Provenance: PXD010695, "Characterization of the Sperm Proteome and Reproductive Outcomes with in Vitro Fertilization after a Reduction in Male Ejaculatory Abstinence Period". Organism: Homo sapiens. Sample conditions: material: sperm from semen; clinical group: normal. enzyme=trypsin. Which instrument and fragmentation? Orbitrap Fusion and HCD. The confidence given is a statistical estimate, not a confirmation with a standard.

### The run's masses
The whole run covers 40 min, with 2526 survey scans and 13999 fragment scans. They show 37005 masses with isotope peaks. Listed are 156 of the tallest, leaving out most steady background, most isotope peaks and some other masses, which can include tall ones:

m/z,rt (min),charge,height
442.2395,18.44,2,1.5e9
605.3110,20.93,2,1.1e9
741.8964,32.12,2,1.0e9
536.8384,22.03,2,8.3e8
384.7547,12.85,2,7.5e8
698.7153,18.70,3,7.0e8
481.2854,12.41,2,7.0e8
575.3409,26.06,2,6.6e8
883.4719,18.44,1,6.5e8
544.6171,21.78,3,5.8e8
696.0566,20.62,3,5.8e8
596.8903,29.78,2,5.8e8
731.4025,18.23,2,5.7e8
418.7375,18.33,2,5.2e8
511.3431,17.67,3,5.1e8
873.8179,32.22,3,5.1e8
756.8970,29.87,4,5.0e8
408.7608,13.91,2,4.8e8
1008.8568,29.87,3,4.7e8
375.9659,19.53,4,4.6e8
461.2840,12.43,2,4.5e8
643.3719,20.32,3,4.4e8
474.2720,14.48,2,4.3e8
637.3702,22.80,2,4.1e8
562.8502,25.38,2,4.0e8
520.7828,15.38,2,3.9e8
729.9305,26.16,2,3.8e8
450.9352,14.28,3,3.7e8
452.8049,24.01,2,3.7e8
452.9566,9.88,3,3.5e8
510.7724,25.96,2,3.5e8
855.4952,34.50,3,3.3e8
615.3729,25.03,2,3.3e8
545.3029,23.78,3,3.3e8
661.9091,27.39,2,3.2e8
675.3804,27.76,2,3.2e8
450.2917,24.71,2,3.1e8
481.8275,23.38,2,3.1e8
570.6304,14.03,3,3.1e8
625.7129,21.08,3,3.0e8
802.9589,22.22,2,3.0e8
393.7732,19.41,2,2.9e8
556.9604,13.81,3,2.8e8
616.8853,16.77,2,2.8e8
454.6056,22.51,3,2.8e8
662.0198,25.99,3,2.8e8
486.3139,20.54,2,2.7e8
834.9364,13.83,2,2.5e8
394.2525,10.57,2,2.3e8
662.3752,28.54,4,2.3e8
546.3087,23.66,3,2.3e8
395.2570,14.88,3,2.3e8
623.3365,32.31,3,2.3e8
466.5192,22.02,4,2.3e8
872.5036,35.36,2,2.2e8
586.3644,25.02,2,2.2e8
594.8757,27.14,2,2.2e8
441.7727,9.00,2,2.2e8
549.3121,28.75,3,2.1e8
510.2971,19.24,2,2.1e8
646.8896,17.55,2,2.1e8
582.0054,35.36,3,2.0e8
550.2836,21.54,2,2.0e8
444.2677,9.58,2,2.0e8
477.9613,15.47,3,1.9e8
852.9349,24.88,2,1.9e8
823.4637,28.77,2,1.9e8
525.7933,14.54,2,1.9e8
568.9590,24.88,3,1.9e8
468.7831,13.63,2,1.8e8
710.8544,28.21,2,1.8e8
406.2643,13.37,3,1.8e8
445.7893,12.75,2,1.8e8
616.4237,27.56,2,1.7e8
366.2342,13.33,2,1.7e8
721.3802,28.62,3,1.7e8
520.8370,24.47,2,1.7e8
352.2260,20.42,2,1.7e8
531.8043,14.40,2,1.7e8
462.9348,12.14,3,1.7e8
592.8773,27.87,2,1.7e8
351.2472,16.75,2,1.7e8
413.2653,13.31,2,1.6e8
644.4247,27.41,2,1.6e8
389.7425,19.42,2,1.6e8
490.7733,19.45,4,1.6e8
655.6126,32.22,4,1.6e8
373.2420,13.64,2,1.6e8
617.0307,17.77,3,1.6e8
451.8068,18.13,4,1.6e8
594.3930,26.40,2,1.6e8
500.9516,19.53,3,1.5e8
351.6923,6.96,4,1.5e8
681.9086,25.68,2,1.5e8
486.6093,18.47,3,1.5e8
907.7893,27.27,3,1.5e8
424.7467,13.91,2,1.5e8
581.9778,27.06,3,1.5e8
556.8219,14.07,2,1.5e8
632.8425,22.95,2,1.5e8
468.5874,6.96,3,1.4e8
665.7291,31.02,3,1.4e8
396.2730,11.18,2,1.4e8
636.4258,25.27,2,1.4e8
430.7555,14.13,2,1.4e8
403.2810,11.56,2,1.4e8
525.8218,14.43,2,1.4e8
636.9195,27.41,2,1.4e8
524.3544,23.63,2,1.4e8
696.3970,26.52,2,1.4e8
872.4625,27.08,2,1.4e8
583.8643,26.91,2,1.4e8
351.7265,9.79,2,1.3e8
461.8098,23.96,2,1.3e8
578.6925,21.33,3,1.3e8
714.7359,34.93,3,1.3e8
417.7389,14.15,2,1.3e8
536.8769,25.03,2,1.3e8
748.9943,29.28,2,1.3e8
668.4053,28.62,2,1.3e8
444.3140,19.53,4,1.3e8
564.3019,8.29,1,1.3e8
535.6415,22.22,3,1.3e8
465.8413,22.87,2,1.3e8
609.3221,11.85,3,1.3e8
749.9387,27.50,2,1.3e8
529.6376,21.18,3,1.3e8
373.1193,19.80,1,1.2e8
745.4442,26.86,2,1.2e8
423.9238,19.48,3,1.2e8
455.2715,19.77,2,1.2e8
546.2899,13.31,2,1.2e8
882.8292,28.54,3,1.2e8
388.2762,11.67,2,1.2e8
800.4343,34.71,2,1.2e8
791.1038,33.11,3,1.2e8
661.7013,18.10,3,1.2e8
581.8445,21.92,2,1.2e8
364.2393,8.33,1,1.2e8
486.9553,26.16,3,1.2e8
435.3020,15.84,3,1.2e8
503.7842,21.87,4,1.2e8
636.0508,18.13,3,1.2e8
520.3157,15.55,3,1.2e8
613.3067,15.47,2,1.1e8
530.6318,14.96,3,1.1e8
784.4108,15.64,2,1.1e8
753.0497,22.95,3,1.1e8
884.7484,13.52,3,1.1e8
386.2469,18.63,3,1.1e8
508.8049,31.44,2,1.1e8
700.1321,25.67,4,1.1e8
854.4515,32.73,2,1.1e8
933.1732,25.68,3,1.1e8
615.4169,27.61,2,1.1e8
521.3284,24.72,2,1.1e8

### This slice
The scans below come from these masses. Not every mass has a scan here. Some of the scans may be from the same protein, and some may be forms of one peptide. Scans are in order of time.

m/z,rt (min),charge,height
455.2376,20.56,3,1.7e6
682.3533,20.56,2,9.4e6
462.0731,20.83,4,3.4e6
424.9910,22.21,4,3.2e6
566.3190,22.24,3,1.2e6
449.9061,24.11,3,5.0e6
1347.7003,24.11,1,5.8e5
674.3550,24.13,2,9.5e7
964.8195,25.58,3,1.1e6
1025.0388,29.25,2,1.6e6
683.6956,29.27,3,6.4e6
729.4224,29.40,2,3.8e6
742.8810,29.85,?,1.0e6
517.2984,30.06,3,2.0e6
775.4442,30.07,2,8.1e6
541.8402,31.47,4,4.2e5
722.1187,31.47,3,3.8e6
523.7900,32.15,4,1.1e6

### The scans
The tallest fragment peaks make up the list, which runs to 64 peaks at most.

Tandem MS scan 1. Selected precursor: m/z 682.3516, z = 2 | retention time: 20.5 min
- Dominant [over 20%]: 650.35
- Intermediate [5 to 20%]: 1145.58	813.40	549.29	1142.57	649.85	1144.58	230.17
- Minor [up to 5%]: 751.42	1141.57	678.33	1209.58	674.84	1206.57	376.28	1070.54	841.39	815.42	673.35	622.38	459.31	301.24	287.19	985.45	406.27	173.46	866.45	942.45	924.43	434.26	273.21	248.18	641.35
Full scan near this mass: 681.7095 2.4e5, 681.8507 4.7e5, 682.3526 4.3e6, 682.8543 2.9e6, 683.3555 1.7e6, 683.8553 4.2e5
Identified fragments: [(376.28, "y1 +K[TMT6plex]"), (815.42, "y4 +EYM[Oxidation]"), (287.19, "b1 +[TMT6plex]-G"), (434.26, "b2 +F"), (549.29, "b3 +D"), (678.33, "b4 +E"), (841.39, "b5 +Y"), (459.31, "y2-CH4SO"), (622.38, "y3-CH4SO"), (751.42, "y4-CH4SO"), (866.45, "y5-CH4SO"), (924.43, "b6-CH4SO"), (406.27, "a2"), (813.40, "a5"), (650.35, "p-CH4SO^2"), (673.35, "p-H2O^2"), (230.17, "cleaved tag")]
Likeliest peptide: [TMT6plex]-GFDEYM[Oxidation]K[TMT6plex] (confidence 90%)
From: Fatty acid-binding protein 5 (FABP5, Q01469)

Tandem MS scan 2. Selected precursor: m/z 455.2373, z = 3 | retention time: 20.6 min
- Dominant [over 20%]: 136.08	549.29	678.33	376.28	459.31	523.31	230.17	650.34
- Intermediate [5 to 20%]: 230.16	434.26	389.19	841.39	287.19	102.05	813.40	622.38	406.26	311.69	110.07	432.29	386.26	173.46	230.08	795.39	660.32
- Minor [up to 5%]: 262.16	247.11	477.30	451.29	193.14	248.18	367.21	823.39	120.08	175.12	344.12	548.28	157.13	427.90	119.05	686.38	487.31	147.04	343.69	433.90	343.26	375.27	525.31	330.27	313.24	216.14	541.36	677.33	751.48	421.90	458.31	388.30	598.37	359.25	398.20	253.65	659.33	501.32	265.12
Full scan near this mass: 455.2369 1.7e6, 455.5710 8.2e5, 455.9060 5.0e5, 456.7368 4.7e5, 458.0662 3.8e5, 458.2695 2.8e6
Same neutral mass as scan 1, at another charge and at about the same time. The peaks in common include scan 1's b1, b2, b3, b4, b5 and y1.
Identified fragments: [(376.28, "y1 +K[TMT6plex]"), (523.31, "y2 +M[Oxidation]"), (262.16, "y2^2"), (686.38, "y3 +Y"), (343.69, "y3^2"), (287.19, "b1 +[TMT6plex]-G"), (434.26, "b2 +F"), (549.29, "b3 +D"), (678.33, "b4 +E"), (841.39, "b5 +Y"), (359.25, "y1-NH3"), (459.31, "y2-CH4SO"), (230.16, "y2-CH4SO^2"), (253.65, "y2-NH3^2"), (622.38, "y3-CH4SO"), (311.69, "y3-CH4SO^2"), (660.32, "b4-H2O"), (823.39, "b5-H2O"), (406.26, "a2"), (650.34, "a4"), (813.40, "a5"), (433.90, "p-CH4SO^3"), (102.05, "E immonium"), (120.08, "F immonium"), (136.08, "Y immonium"), (230.17, "cleaved tag")]
Likeliest peptide: [TMT6plex]-GFDEYM[Oxidation]K[TMT6plex] (confidence 99%)
From: Fatty acid-binding protein 5 (FABP5, Q01469)

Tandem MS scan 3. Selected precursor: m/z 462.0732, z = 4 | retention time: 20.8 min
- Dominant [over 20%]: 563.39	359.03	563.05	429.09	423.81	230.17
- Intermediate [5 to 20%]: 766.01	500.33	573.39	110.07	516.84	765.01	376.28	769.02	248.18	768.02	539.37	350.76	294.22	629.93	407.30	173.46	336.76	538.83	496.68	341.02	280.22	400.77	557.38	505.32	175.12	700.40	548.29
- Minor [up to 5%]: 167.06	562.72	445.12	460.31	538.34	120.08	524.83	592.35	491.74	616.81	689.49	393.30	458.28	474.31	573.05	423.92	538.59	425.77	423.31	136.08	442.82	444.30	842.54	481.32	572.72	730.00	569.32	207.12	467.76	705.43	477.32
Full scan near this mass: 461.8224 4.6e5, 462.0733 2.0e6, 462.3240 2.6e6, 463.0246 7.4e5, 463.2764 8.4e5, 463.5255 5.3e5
Identified fragments: [(376.28, "y1 +K[TMT6plex]"), (423.81, "y3^2 +IK[TMT6plex]"), (481.32, "y4^2 +D"), (516.84, "y5^2 +A"), (573.39, "y6^2 +I"), (629.93, "y7^2 +I"), (294.22, "b1^2 +[TMT6plex]-K[TMT6plex]"), (350.76, "b2^2 +I"), (407.30, "b3^2 +I"), (442.82, "b4^2 +A"), (500.33, "b5^2 +D"), (230.17, "cleaved tag")]
Likeliest peptide: [TMT6plex]-K[TMT6plex]IIADIK[TMT6plex]K[TMT6plex] (confidence 80%); or [TMT6plex]-K[TMT6plex]LLADLK[TMT6plex]K[TMT6plex] (confidence 20%)
I/L variants: identical fragment masses.
From: Charged multivesicular body protein 2a (CHMP2A, O43633) (or a close relative)

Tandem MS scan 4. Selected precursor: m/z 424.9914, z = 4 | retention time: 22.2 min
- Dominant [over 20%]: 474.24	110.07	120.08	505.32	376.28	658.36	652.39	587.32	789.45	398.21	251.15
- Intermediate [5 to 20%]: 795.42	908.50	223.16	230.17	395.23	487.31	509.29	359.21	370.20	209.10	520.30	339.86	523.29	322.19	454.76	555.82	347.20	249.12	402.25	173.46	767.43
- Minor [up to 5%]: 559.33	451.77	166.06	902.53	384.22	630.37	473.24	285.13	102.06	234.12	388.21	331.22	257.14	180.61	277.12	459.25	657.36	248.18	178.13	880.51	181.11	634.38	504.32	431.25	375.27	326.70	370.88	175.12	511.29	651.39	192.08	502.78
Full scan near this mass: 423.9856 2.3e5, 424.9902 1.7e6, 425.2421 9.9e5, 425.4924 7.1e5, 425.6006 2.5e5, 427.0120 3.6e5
Identified fragments: [(376.28, "y1 +K[TMT6plex]"), (505.32, "y2 +E"), (652.39, "y3 +F"), (326.70, "y3^2"), (789.45, "y4 +H"), (395.23, "y4^2"), (902.53, "y5 +L"), (451.77, "y5^2"), (520.30, "y6^2 +H"), (347.20, "y6^3"), (555.82, "y7^2 +A"), (370.88, "y7^3"), (359.21, "b1 +[TMT6plex]-E"), (474.24, "b2 +D"), (587.32, "b3 +L"), (658.36, "b4 +A"), (795.42, "b5 +H"), (398.21, "b5^2"), (908.50, "b6 +L"), (454.76, "b6^2"), (523.29, "b7^2 +H"), (487.31, "y2-H2O"), (634.38, "y3-H2O"), (511.29, "y6-H2O^2"), (331.22, "a1"), (559.33, "a3"), (630.37, "a4"), (767.43, "a5"), (880.51, "a6"), (181.11, "int AH-CO"), (209.10, "int AH"), (223.16, "int HL-CO"), (249.12, "int FE-CO"), (251.15, "int HL"), (257.14, "int HF-CO"), (277.12, "int FE"), (285.13, "int HF"), (322.19, "int LAH"), (388.21, "int HLH"), (459.25, "int AHLH"), (102.06, "E immonium"), (110.07, "H immonium"), (120.08, "F immonium"), (230.17, "cleaved tag")]
Likeliest peptide: [TMT6plex]-EDLAHLHFEK[TMT6plex] (confidence 99%)
From: Sperm flagellar protein 2 (SPEF2, Q9C093)

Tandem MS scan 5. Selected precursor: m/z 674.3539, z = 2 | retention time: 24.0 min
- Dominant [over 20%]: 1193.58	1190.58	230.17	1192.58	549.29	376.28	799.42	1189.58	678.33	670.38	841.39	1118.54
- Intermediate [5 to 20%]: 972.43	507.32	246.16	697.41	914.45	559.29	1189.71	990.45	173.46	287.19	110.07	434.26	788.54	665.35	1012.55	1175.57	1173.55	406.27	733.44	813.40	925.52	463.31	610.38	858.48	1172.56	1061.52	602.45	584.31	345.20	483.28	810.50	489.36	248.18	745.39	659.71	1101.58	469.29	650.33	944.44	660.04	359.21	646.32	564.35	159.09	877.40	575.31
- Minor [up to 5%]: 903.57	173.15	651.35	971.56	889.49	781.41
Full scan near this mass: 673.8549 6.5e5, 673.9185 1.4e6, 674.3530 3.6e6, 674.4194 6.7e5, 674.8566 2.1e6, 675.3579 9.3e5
Relative to scan 1, the neutral mass is about 16.00 Da lighter. Shared peaks include that scan's b1, b2, b3, b4, b5 and y1. Moved by the same mass: scan 1's y4 to 799.42.
Identified fragments: [(376.28, "y1 +K[TMT6plex]"), (507.32, "y2 +M"), (670.38, "y3 +Y"), (799.42, "y4 +E"), (914.45, "y5 +D"), (1061.52, "y6 +F"), (287.19, "b1 +[TMT6plex]-G"), (434.26, "b2 +F"), (549.29, "b3 +D"), (678.33, "b4 +E"), (841.39, "b5 +Y"), (972.43, "b6 +M"), (781.41, "y4-H2O"), (406.27, "a2"), (650.33, "a4"), (813.40, "a5"), (944.44, "a6"), (665.35, "p-H2O^2"), (230.17, "cleaved tag")]
Likeliest peptide: [TMT6plex]-GFDEYMK[TMT6plex] (confidence 99%)
From: Fatty acid-binding protein 5 (FABP5, Q01469)

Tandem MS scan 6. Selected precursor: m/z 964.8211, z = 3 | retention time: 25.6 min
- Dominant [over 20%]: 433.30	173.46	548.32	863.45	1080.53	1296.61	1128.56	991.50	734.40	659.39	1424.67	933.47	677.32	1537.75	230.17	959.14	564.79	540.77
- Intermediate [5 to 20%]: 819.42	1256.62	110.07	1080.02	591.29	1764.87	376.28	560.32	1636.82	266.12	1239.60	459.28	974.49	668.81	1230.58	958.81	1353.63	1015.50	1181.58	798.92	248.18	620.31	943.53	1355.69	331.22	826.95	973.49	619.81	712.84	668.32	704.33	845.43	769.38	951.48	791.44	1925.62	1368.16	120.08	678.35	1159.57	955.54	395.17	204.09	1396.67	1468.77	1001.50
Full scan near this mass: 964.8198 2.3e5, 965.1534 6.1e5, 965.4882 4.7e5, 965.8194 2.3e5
Identified fragments: [(376.28, "y1 +K[TMT6plex]"), (433.30, "y2 +G"), (548.32, "y3 +D"), (734.40, "y4 +W"), (863.45, "y5 +E"), (991.50, "y6 +Q"), (1128.56, "y7 +H"), (564.79, "y7^2"), (1256.62, "y8 +Q"), (1355.69, "y9 +V"), (678.35, "y9^2"), (1468.77, "y10 +L"), (798.92, "y12^2 +GA"), (331.22, "b1 +[TMT6plex]-T"), (459.28, "b2 +Q"), (560.32, "b3 +T"), (659.39, "b4 +V"), (819.42, "b5 +C[Carbamidomethyl]"), (933.47, "b6 +N"), (1080.53, "b7 +F"), (1181.58, "b8 +T"), (1296.61, "b9 +D"), (1353.63, "b10 +G"), (1424.67, "b11 +A"), (1537.75, "b12 +L"), (1636.82, "b13 +V"), (1764.87, "b14 +Q"), (951.48, "b15^2 +H"), (1015.50, "b16^2 +Q"), (1080.02, "b17^2 +E"), (1230.58, "b19^2 +WD"), (845.43, "y5-H2O"), (973.49, "y6-H2O"), (1239.60, "y8-NH3"), (619.81, "y8-H2O^2"), (620.31, "y8-NH3^2"), (1396.67, "a11"), (958.81, "p-H2O^3"), (959.14, "p-NH3^3"), (266.12, "int QH"), (395.17, "int HQE"), (110.07, "H immonium"), (120.08, "F immonium"), (230.17, "cleaved tag")]
Likeliest peptide: [TMT6plex]-TQTVC[Carbamidomethyl]NFTDGALVQHQEWDGK[TMT6plex] (confidence 99%)
From: Fatty acid-binding protein 5 (FABP5, Q01469) (or a close relative)

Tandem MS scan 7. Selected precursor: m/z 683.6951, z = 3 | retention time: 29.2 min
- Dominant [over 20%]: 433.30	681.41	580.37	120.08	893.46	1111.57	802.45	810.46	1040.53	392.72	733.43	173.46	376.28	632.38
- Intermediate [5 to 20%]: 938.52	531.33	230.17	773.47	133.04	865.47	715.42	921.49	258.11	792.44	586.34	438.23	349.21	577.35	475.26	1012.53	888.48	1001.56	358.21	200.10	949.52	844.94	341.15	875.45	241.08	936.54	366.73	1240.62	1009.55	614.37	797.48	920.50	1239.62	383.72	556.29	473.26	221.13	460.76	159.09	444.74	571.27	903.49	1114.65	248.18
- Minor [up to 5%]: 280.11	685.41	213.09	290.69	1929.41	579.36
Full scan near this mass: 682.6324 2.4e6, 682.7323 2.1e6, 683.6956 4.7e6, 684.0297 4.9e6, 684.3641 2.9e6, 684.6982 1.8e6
Identified fragments: [(376.28, "y1 +K[TMT6plex]"), (433.30, "y2 +G"), (580.37, "y3 +F"), (290.69, "y3^2"), (681.41, "y4 +T"), (810.46, "y5 +E"), (938.52, "y6 +Q"), (1009.55, "y7 +A"), (531.33, "b3 +[TMT6plex]-TSL"), (632.38, "b4 +T"), (733.43, "b5 +T"), (893.46, "b6 +C[Carbamidomethyl]"), (1040.53, "b7 +F"), (1111.57, "b8 +A"), (1239.62, "b9 +Q"), (792.44, "y5-H2O"), (920.50, "y6-H2O"), (921.49, "y6-NH3"), (460.76, "y6-H2O^2"), (614.37, "b4-H2O"), (715.42, "b5-H2O"), (875.45, "b6-H2O"), (865.47, "a6"), (1012.53, "a7"), (200.10, "int AQ"), (258.11, "int QE"), (120.08, "F immonium"), (133.04, "C(cam) immonium"), (230.17, "cleaved tag"), (1240.62, "b9 13C")]
Likeliest peptide: [TMT6plex]-TSLTTC[Carbamidomethyl]FAQETFGK[TMT6plex] (confidence 99%)
From: Ras-related protein Rab-28 (RAB28, P51157)

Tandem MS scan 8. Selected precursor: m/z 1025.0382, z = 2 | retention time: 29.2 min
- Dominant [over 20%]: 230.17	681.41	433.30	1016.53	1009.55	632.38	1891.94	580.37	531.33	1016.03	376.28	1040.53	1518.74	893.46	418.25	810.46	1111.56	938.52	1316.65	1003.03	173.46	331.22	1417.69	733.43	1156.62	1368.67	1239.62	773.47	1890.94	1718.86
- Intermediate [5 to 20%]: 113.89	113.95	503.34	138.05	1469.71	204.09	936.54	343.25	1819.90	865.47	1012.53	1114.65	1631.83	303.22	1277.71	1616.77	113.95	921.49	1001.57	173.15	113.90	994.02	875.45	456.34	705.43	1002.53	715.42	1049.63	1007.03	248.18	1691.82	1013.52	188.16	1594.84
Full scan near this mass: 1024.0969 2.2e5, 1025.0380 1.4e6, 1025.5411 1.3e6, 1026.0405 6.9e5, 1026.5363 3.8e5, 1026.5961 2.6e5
Same neutral mass as scan 7, in a different charge state and at about the same time. Shared peaks include that scan's b9, y1, y2, y3, y4, y5, y6 and y7.
Identified fragments: [(376.28, "y1 +K[TMT6plex]"), (433.30, "y2 +G"), (580.37, "y3 +F"), (681.41, "y4 +T"), (810.46, "y5 +E"), (938.52, "y6 +Q"), (1009.55, "y7 +A"), (1156.62, "y8 +F"), (1316.65, "y9 +C[Carbamidomethyl]"), (1417.69, "y10 +T"), (1518.74, "y11 +T"), (1631.83, "y12 +L"), (1718.86, "y13 +S"), (331.22, "b1 +[TMT6plex]-T"), (418.25, "b2 +S"), (531.33, "b3 +L"), (632.38, "b4 +T"), (733.43, "b5 +T"), (893.46, "b6 +C[Carbamidomethyl]"), (1040.53, "b7 +F"), (1111.56, "b8 +A"), (1239.62, "b9 +Q"), (1368.67, "b10 +E"), (1469.71, "b11 +T"), (1616.77, "b12 +F"), (921.49, "y6-NH3"), (715.42, "b5-H2O"), (875.45, "b6-H2O"), (303.22, "a1"), (503.34, "a3"), (705.43, "a5"), (865.47, "a6"), (1012.53, "a7"), (1016.03, "p-H2O^2"), (1016.53, "p-NH3^2"), (230.17, "cleaved tag")]
Likeliest peptide: [TMT6plex]-TSLTTC[Carbamidomethyl]FAQETFGK[TMT6plex] (confidence 99%)
From: Ras-related protein Rab-28 (RAB28, P51157)

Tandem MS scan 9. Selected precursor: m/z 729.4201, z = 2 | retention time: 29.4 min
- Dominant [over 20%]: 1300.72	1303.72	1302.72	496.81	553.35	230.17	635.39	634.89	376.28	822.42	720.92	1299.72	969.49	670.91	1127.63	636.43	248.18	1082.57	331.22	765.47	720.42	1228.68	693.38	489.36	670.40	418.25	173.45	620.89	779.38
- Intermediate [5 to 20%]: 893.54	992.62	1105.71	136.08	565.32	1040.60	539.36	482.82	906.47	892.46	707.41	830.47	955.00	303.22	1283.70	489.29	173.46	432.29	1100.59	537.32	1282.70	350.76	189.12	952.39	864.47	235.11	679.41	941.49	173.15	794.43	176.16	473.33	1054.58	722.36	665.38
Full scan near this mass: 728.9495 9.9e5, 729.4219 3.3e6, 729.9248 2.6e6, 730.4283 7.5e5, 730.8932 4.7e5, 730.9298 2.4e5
Identified fragments: [(376.28, "y1 +K[TMT6plex]"), (489.36, "y2 +L"), (636.43, "y3 +F"), (765.47, "y4 +E"), (1040.60, "y6 +FQ"), (1127.63, "y7 +S"), (331.22, "b1 +[TMT6plex]-T"), (418.25, "b2 +S"), (565.32, "b3 +F"), (693.38, "b4 +Q"), (822.42, "b5 +E"), (969.49, "b6 +F"), (1082.57, "b7 +L"), (303.22, "a1"), (537.32, "a3"), (665.38, "a4"), (941.49, "a6"), (1054.58, "a7"), (720.42, "p-H2O^2"), (230.17, "cleaved tag"), (720.92, "p-H2O^2 13C")]
Likeliest peptide: [TMT6plex]-TSFQEFLK[TMT6plex] (confidence 90%)
From: Sperm flagellar protein 2 (SPEF2, Q9C093)

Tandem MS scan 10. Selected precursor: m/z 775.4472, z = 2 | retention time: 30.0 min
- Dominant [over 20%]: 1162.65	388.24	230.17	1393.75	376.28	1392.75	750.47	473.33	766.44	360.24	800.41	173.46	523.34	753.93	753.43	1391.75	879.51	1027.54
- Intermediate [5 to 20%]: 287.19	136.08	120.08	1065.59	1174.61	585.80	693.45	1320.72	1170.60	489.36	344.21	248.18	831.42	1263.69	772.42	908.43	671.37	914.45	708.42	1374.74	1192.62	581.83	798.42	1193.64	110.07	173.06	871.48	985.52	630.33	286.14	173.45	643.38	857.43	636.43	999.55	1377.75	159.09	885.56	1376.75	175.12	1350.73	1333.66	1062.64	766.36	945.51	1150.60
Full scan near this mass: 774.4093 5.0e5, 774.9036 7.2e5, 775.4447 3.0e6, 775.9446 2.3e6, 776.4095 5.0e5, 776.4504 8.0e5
Identified fragments: [(376.28, "y1 +K[TMT6plex]"), (523.34, "y2 +F"), (636.43, "y3 +L"), (693.45, "y4 +G"), (750.47, "y5 +G"), (879.51, "y6 +E"), (1065.59, "y7 +W"), (1162.65, "y8 +P"), (581.83, "y8^2"), (1263.69, "y9 +T"), (287.19, "b1 +[TMT6plex]-G"), (388.24, "b2 +T"), (671.37, "b4 +PW"), (800.41, "b5 +E"), (857.43, "b6 +G"), (914.45, "b7 +G"), (1027.54, "b8 +L"), (1174.61, "b9 +F"), (360.24, "a2"), (643.38, "a4"), (772.42, "a5"), (999.55, "a8"), (766.44, "p-H2O^2"), (120.08, "F immonium"), (159.09, "W immonium"), (230.17, "cleaved tag")]
Likeliest peptide: [TMT6plex]-GTPWEGGLFK[TMT6plex] (confidence 90%)
From: SUMO-conjugating enzyme UBC9 (UBE2I, P63279)

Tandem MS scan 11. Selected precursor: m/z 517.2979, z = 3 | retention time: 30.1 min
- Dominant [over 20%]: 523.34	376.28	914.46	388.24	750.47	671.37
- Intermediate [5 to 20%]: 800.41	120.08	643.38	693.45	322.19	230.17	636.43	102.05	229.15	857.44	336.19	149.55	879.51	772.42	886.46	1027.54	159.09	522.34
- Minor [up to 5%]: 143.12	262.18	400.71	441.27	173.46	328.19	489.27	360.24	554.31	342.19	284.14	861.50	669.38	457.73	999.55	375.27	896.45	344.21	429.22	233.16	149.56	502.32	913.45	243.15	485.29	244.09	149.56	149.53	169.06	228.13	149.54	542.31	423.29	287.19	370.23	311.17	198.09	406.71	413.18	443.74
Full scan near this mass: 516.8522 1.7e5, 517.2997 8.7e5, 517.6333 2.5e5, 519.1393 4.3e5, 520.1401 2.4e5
The same neutral mass as scan 10, in a different charge state and at about the same time. The peaks in common include that scan's b7, b8, y1, y2, y3, y4, y5 and y6.
Identified fragments: [(376.28, "y1 +K[TMT6plex]"), (523.34, "y2 +F"), (262.18, "y2^2"), (636.43, "y3 +L"), (693.45, "y4 +G"), (750.47, "y5 +G"), (879.51, "y6 +E"), (287.19, "b1 +[TMT6plex]-G"), (388.24, "b2 +T"), (485.29, "b3 +P"), (671.37, "b4 +W"), (800.41, "b5 +E"), (857.44, "b6 +G"), (914.46, "b7 +G"), (1027.54, "b8 +L"), (861.50, "y6-H2O"), (370.23, "b2-H2O"), (896.45, "b7-H2O"), (360.24, "a2"), (643.38, "a4"), (772.42, "a5"), (886.46, "a7"), (999.55, "a8"), (228.13, "int GGL"), (244.09, "int EGG"), (284.14, "int PW"), (413.18, "int PWE"), (102.05, "E immonium"), (120.08, "F immonium"), (159.09, "W immonium"), (230.17, "cleaved tag")]
Likeliest peptide: [TMT6plex]-GTPWEGGLFK[TMT6plex] (confidence 99%)
From: SUMO-conjugating enzyme UBC9 (UBE2I, P63279)

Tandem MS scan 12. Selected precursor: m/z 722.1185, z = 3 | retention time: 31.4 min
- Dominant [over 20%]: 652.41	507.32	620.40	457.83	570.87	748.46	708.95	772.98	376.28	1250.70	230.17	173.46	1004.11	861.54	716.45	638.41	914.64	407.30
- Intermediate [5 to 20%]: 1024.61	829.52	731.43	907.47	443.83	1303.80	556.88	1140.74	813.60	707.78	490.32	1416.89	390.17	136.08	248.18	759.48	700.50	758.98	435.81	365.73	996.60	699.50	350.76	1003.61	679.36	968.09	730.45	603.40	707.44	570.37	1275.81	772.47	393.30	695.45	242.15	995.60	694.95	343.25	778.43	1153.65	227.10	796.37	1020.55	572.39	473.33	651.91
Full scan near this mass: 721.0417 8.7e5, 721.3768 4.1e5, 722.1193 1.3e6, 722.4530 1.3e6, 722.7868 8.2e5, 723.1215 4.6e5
Identified fragments: [(376.28, "y1 +K[TMT6plex]"), (507.32, "y2 +M"), (620.40, "y3 +L"), (748.46, "y4 +Q"), (861.54, "y5 +L"), (1024.61, "y6 +Y"), (1153.65, "y7 +E"), (1250.70, "y8 +P"), (343.25, "b1 +[TMT6plex]-L"), (350.76, "b2^2 +K[TMT6plex]"), (813.60, "b3 +L"), (407.30, "b3^2"), (914.64, "b4 +T"), (457.83, "b4^2"), (1140.74, "b6 +PE"), (570.87, "b6^2"), (1303.80, "b7 +Y"), (652.41, "b7^2"), (1416.89, "b8 +L"), (708.95, "b8^2"), (772.98, "b9^2 +Q"), (829.52, "b10^2 +L"), (730.45, "y4-H2O"), (731.43, "y4-NH3"), (1275.81, "a7"), (716.45, "p-NH3^3"), (227.10, "int PE"), (242.15, "int LQ"), (390.17, "int PEY"), (136.08, "Y immonium"), (230.17, "cleaved tag")]
Likeliest peptide: [TMT6plex]-LK[TMT6plex]LTPEYLQLMK[TMT6plex] (confidence 99%)
From: Erlin-2 (ERLIN2, O94905)

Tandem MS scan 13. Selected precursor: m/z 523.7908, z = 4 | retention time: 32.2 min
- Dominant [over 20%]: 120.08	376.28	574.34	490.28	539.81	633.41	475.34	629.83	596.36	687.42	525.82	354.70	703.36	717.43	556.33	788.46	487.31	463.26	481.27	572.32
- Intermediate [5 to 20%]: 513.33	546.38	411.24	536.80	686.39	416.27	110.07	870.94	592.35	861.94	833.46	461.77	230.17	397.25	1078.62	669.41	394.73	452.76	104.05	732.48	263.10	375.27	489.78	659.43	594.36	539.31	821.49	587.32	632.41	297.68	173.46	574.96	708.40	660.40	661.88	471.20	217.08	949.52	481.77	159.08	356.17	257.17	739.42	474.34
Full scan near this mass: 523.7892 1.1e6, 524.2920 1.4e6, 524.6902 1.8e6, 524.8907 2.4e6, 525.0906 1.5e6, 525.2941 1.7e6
Identified fragments: [(376.28, "y1 +K[TMT6plex]"), (513.33, "y2 +H"), (257.17, "y2^2"), (660.40, "y3 +F"), (717.43, "y4 +G"), (788.46, "y5 +A"), (394.73, "y5^2"), (463.26, "y6^2 +H"), (536.80, "y7^2 +F"), (572.32, "y8^2 +A"), (629.83, "y9^2 +D"), (703.36, "y10^2 +F"), (416.27, "b2 +[TMT6plex]-SV"), (487.31, "b3 +A"), (574.34, "b4 +S"), (687.42, "b5 +L"), (949.52, "b7 +FD"), (556.33, "b4-H2O"), (669.41, "b5-H2O"), (659.43, "a5"), (159.08, "int AS"), (263.10, "int FD"), (356.17, "int AFH"), (471.20, "int DAFH"), (110.07, "H immonium"), (120.08, "F immonium"), (230.17, "cleaved tag")]
Likeliest peptide: [TMT6plex]-SVASLFDAFHAGFHK[TMT6plex] (confidence 99%)
From: Probable E3 ubiquitin-protein ligase HERC4 (HERC4, Q5GLZ8)
Apparently also in the isolation window: [TMT6plex]-NLHNITGVLMTDSDFVSAVK[TMT6plex]/5 at m/z 524.69, with y2 475.34, y3 546.38, b3 594.36, y4 633.41, b4 708.40, y5 732.48, b5 821.49, b8 1078.62

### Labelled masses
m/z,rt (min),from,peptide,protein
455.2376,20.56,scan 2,[TMT6plex]-GFDEYM[Oxidation]K[TMT6plex],FABP5
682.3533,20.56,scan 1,[TMT6plex]-GFDEYM[Oxidation]K[TMT6plex],FABP5
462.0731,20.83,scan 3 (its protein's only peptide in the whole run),[TMT6plex]-K[TMT6plex]IIADIK[TMT6plex]K[TMT6plex] (I or L uncertain),CHMP2A (or a close relative) (rests on one peptide)
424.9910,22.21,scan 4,[TMT6plex]-EDLAHLHFEK[TMT6plex],SPEF2
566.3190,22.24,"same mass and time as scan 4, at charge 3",[TMT6plex]-EDLAHLHFEK[TMT6plex],SPEF2
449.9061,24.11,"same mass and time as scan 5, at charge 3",[TMT6plex]-GFDEYMK[TMT6plex],FABP5
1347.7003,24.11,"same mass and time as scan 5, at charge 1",[TMT6plex]-GFDEYMK[TMT6plex],FABP5
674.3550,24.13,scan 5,[TMT6plex]-GFDEYMK[TMT6plex],FABP5
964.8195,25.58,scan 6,[TMT6plex]-TQTVC[Carbamidomethyl]NFTDGALVQHQEWDGK[TMT6plex],FABP5 (or a close relative)
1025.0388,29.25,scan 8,[TMT6plex]-TSLTTC[Carbamidomethyl]FAQETFGK[TMT6plex],RAB28
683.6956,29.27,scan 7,[TMT6plex]-TSLTTC[Carbamidomethyl]FAQETFGK[TMT6plex],RAB28
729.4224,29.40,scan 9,[TMT6plex]-TSFQEFLK[TMT6plex],SPEF2
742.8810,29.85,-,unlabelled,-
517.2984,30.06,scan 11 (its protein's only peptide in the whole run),[TMT6plex]-GTPWEGGLFK[TMT6plex],UBE2I (rests on one peptide)
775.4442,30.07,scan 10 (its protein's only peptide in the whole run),[TMT6plex]-GTPWEGGLFK[TMT6plex],UBE2I (rests on one peptide)
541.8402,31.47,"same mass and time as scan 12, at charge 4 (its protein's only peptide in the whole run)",[TMT6plex]-LK[TMT6plex]LTPEYLQLMK[TMT6plex],ERLIN2 (rests on one peptide)
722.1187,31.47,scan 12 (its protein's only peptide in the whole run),[TMT6plex]-LK[TMT6plex]LTPEYLQLMK[TMT6plex],ERLIN2 (rests on one peptide)
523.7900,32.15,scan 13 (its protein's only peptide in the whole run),[TMT6plex]-SVASLFDAFHAGFHK[TMT6plex],HERC4 (rests on one peptide)

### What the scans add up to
- Scans 1, 2, 5 and 6: 2 peptides of Fatty acid-binding protein 5 (FABP5, Q01469). These scans cover residues 18-24 and 83-103 of its 135 residues. 1 of the peptides could also come from a close relative.
- Scans 4 and 9: 2 peptides of Sperm flagellar protein 2 (SPEF2, Q9C093). These scans cover residues 168-177 and 1065-1072 of its 1822 residues.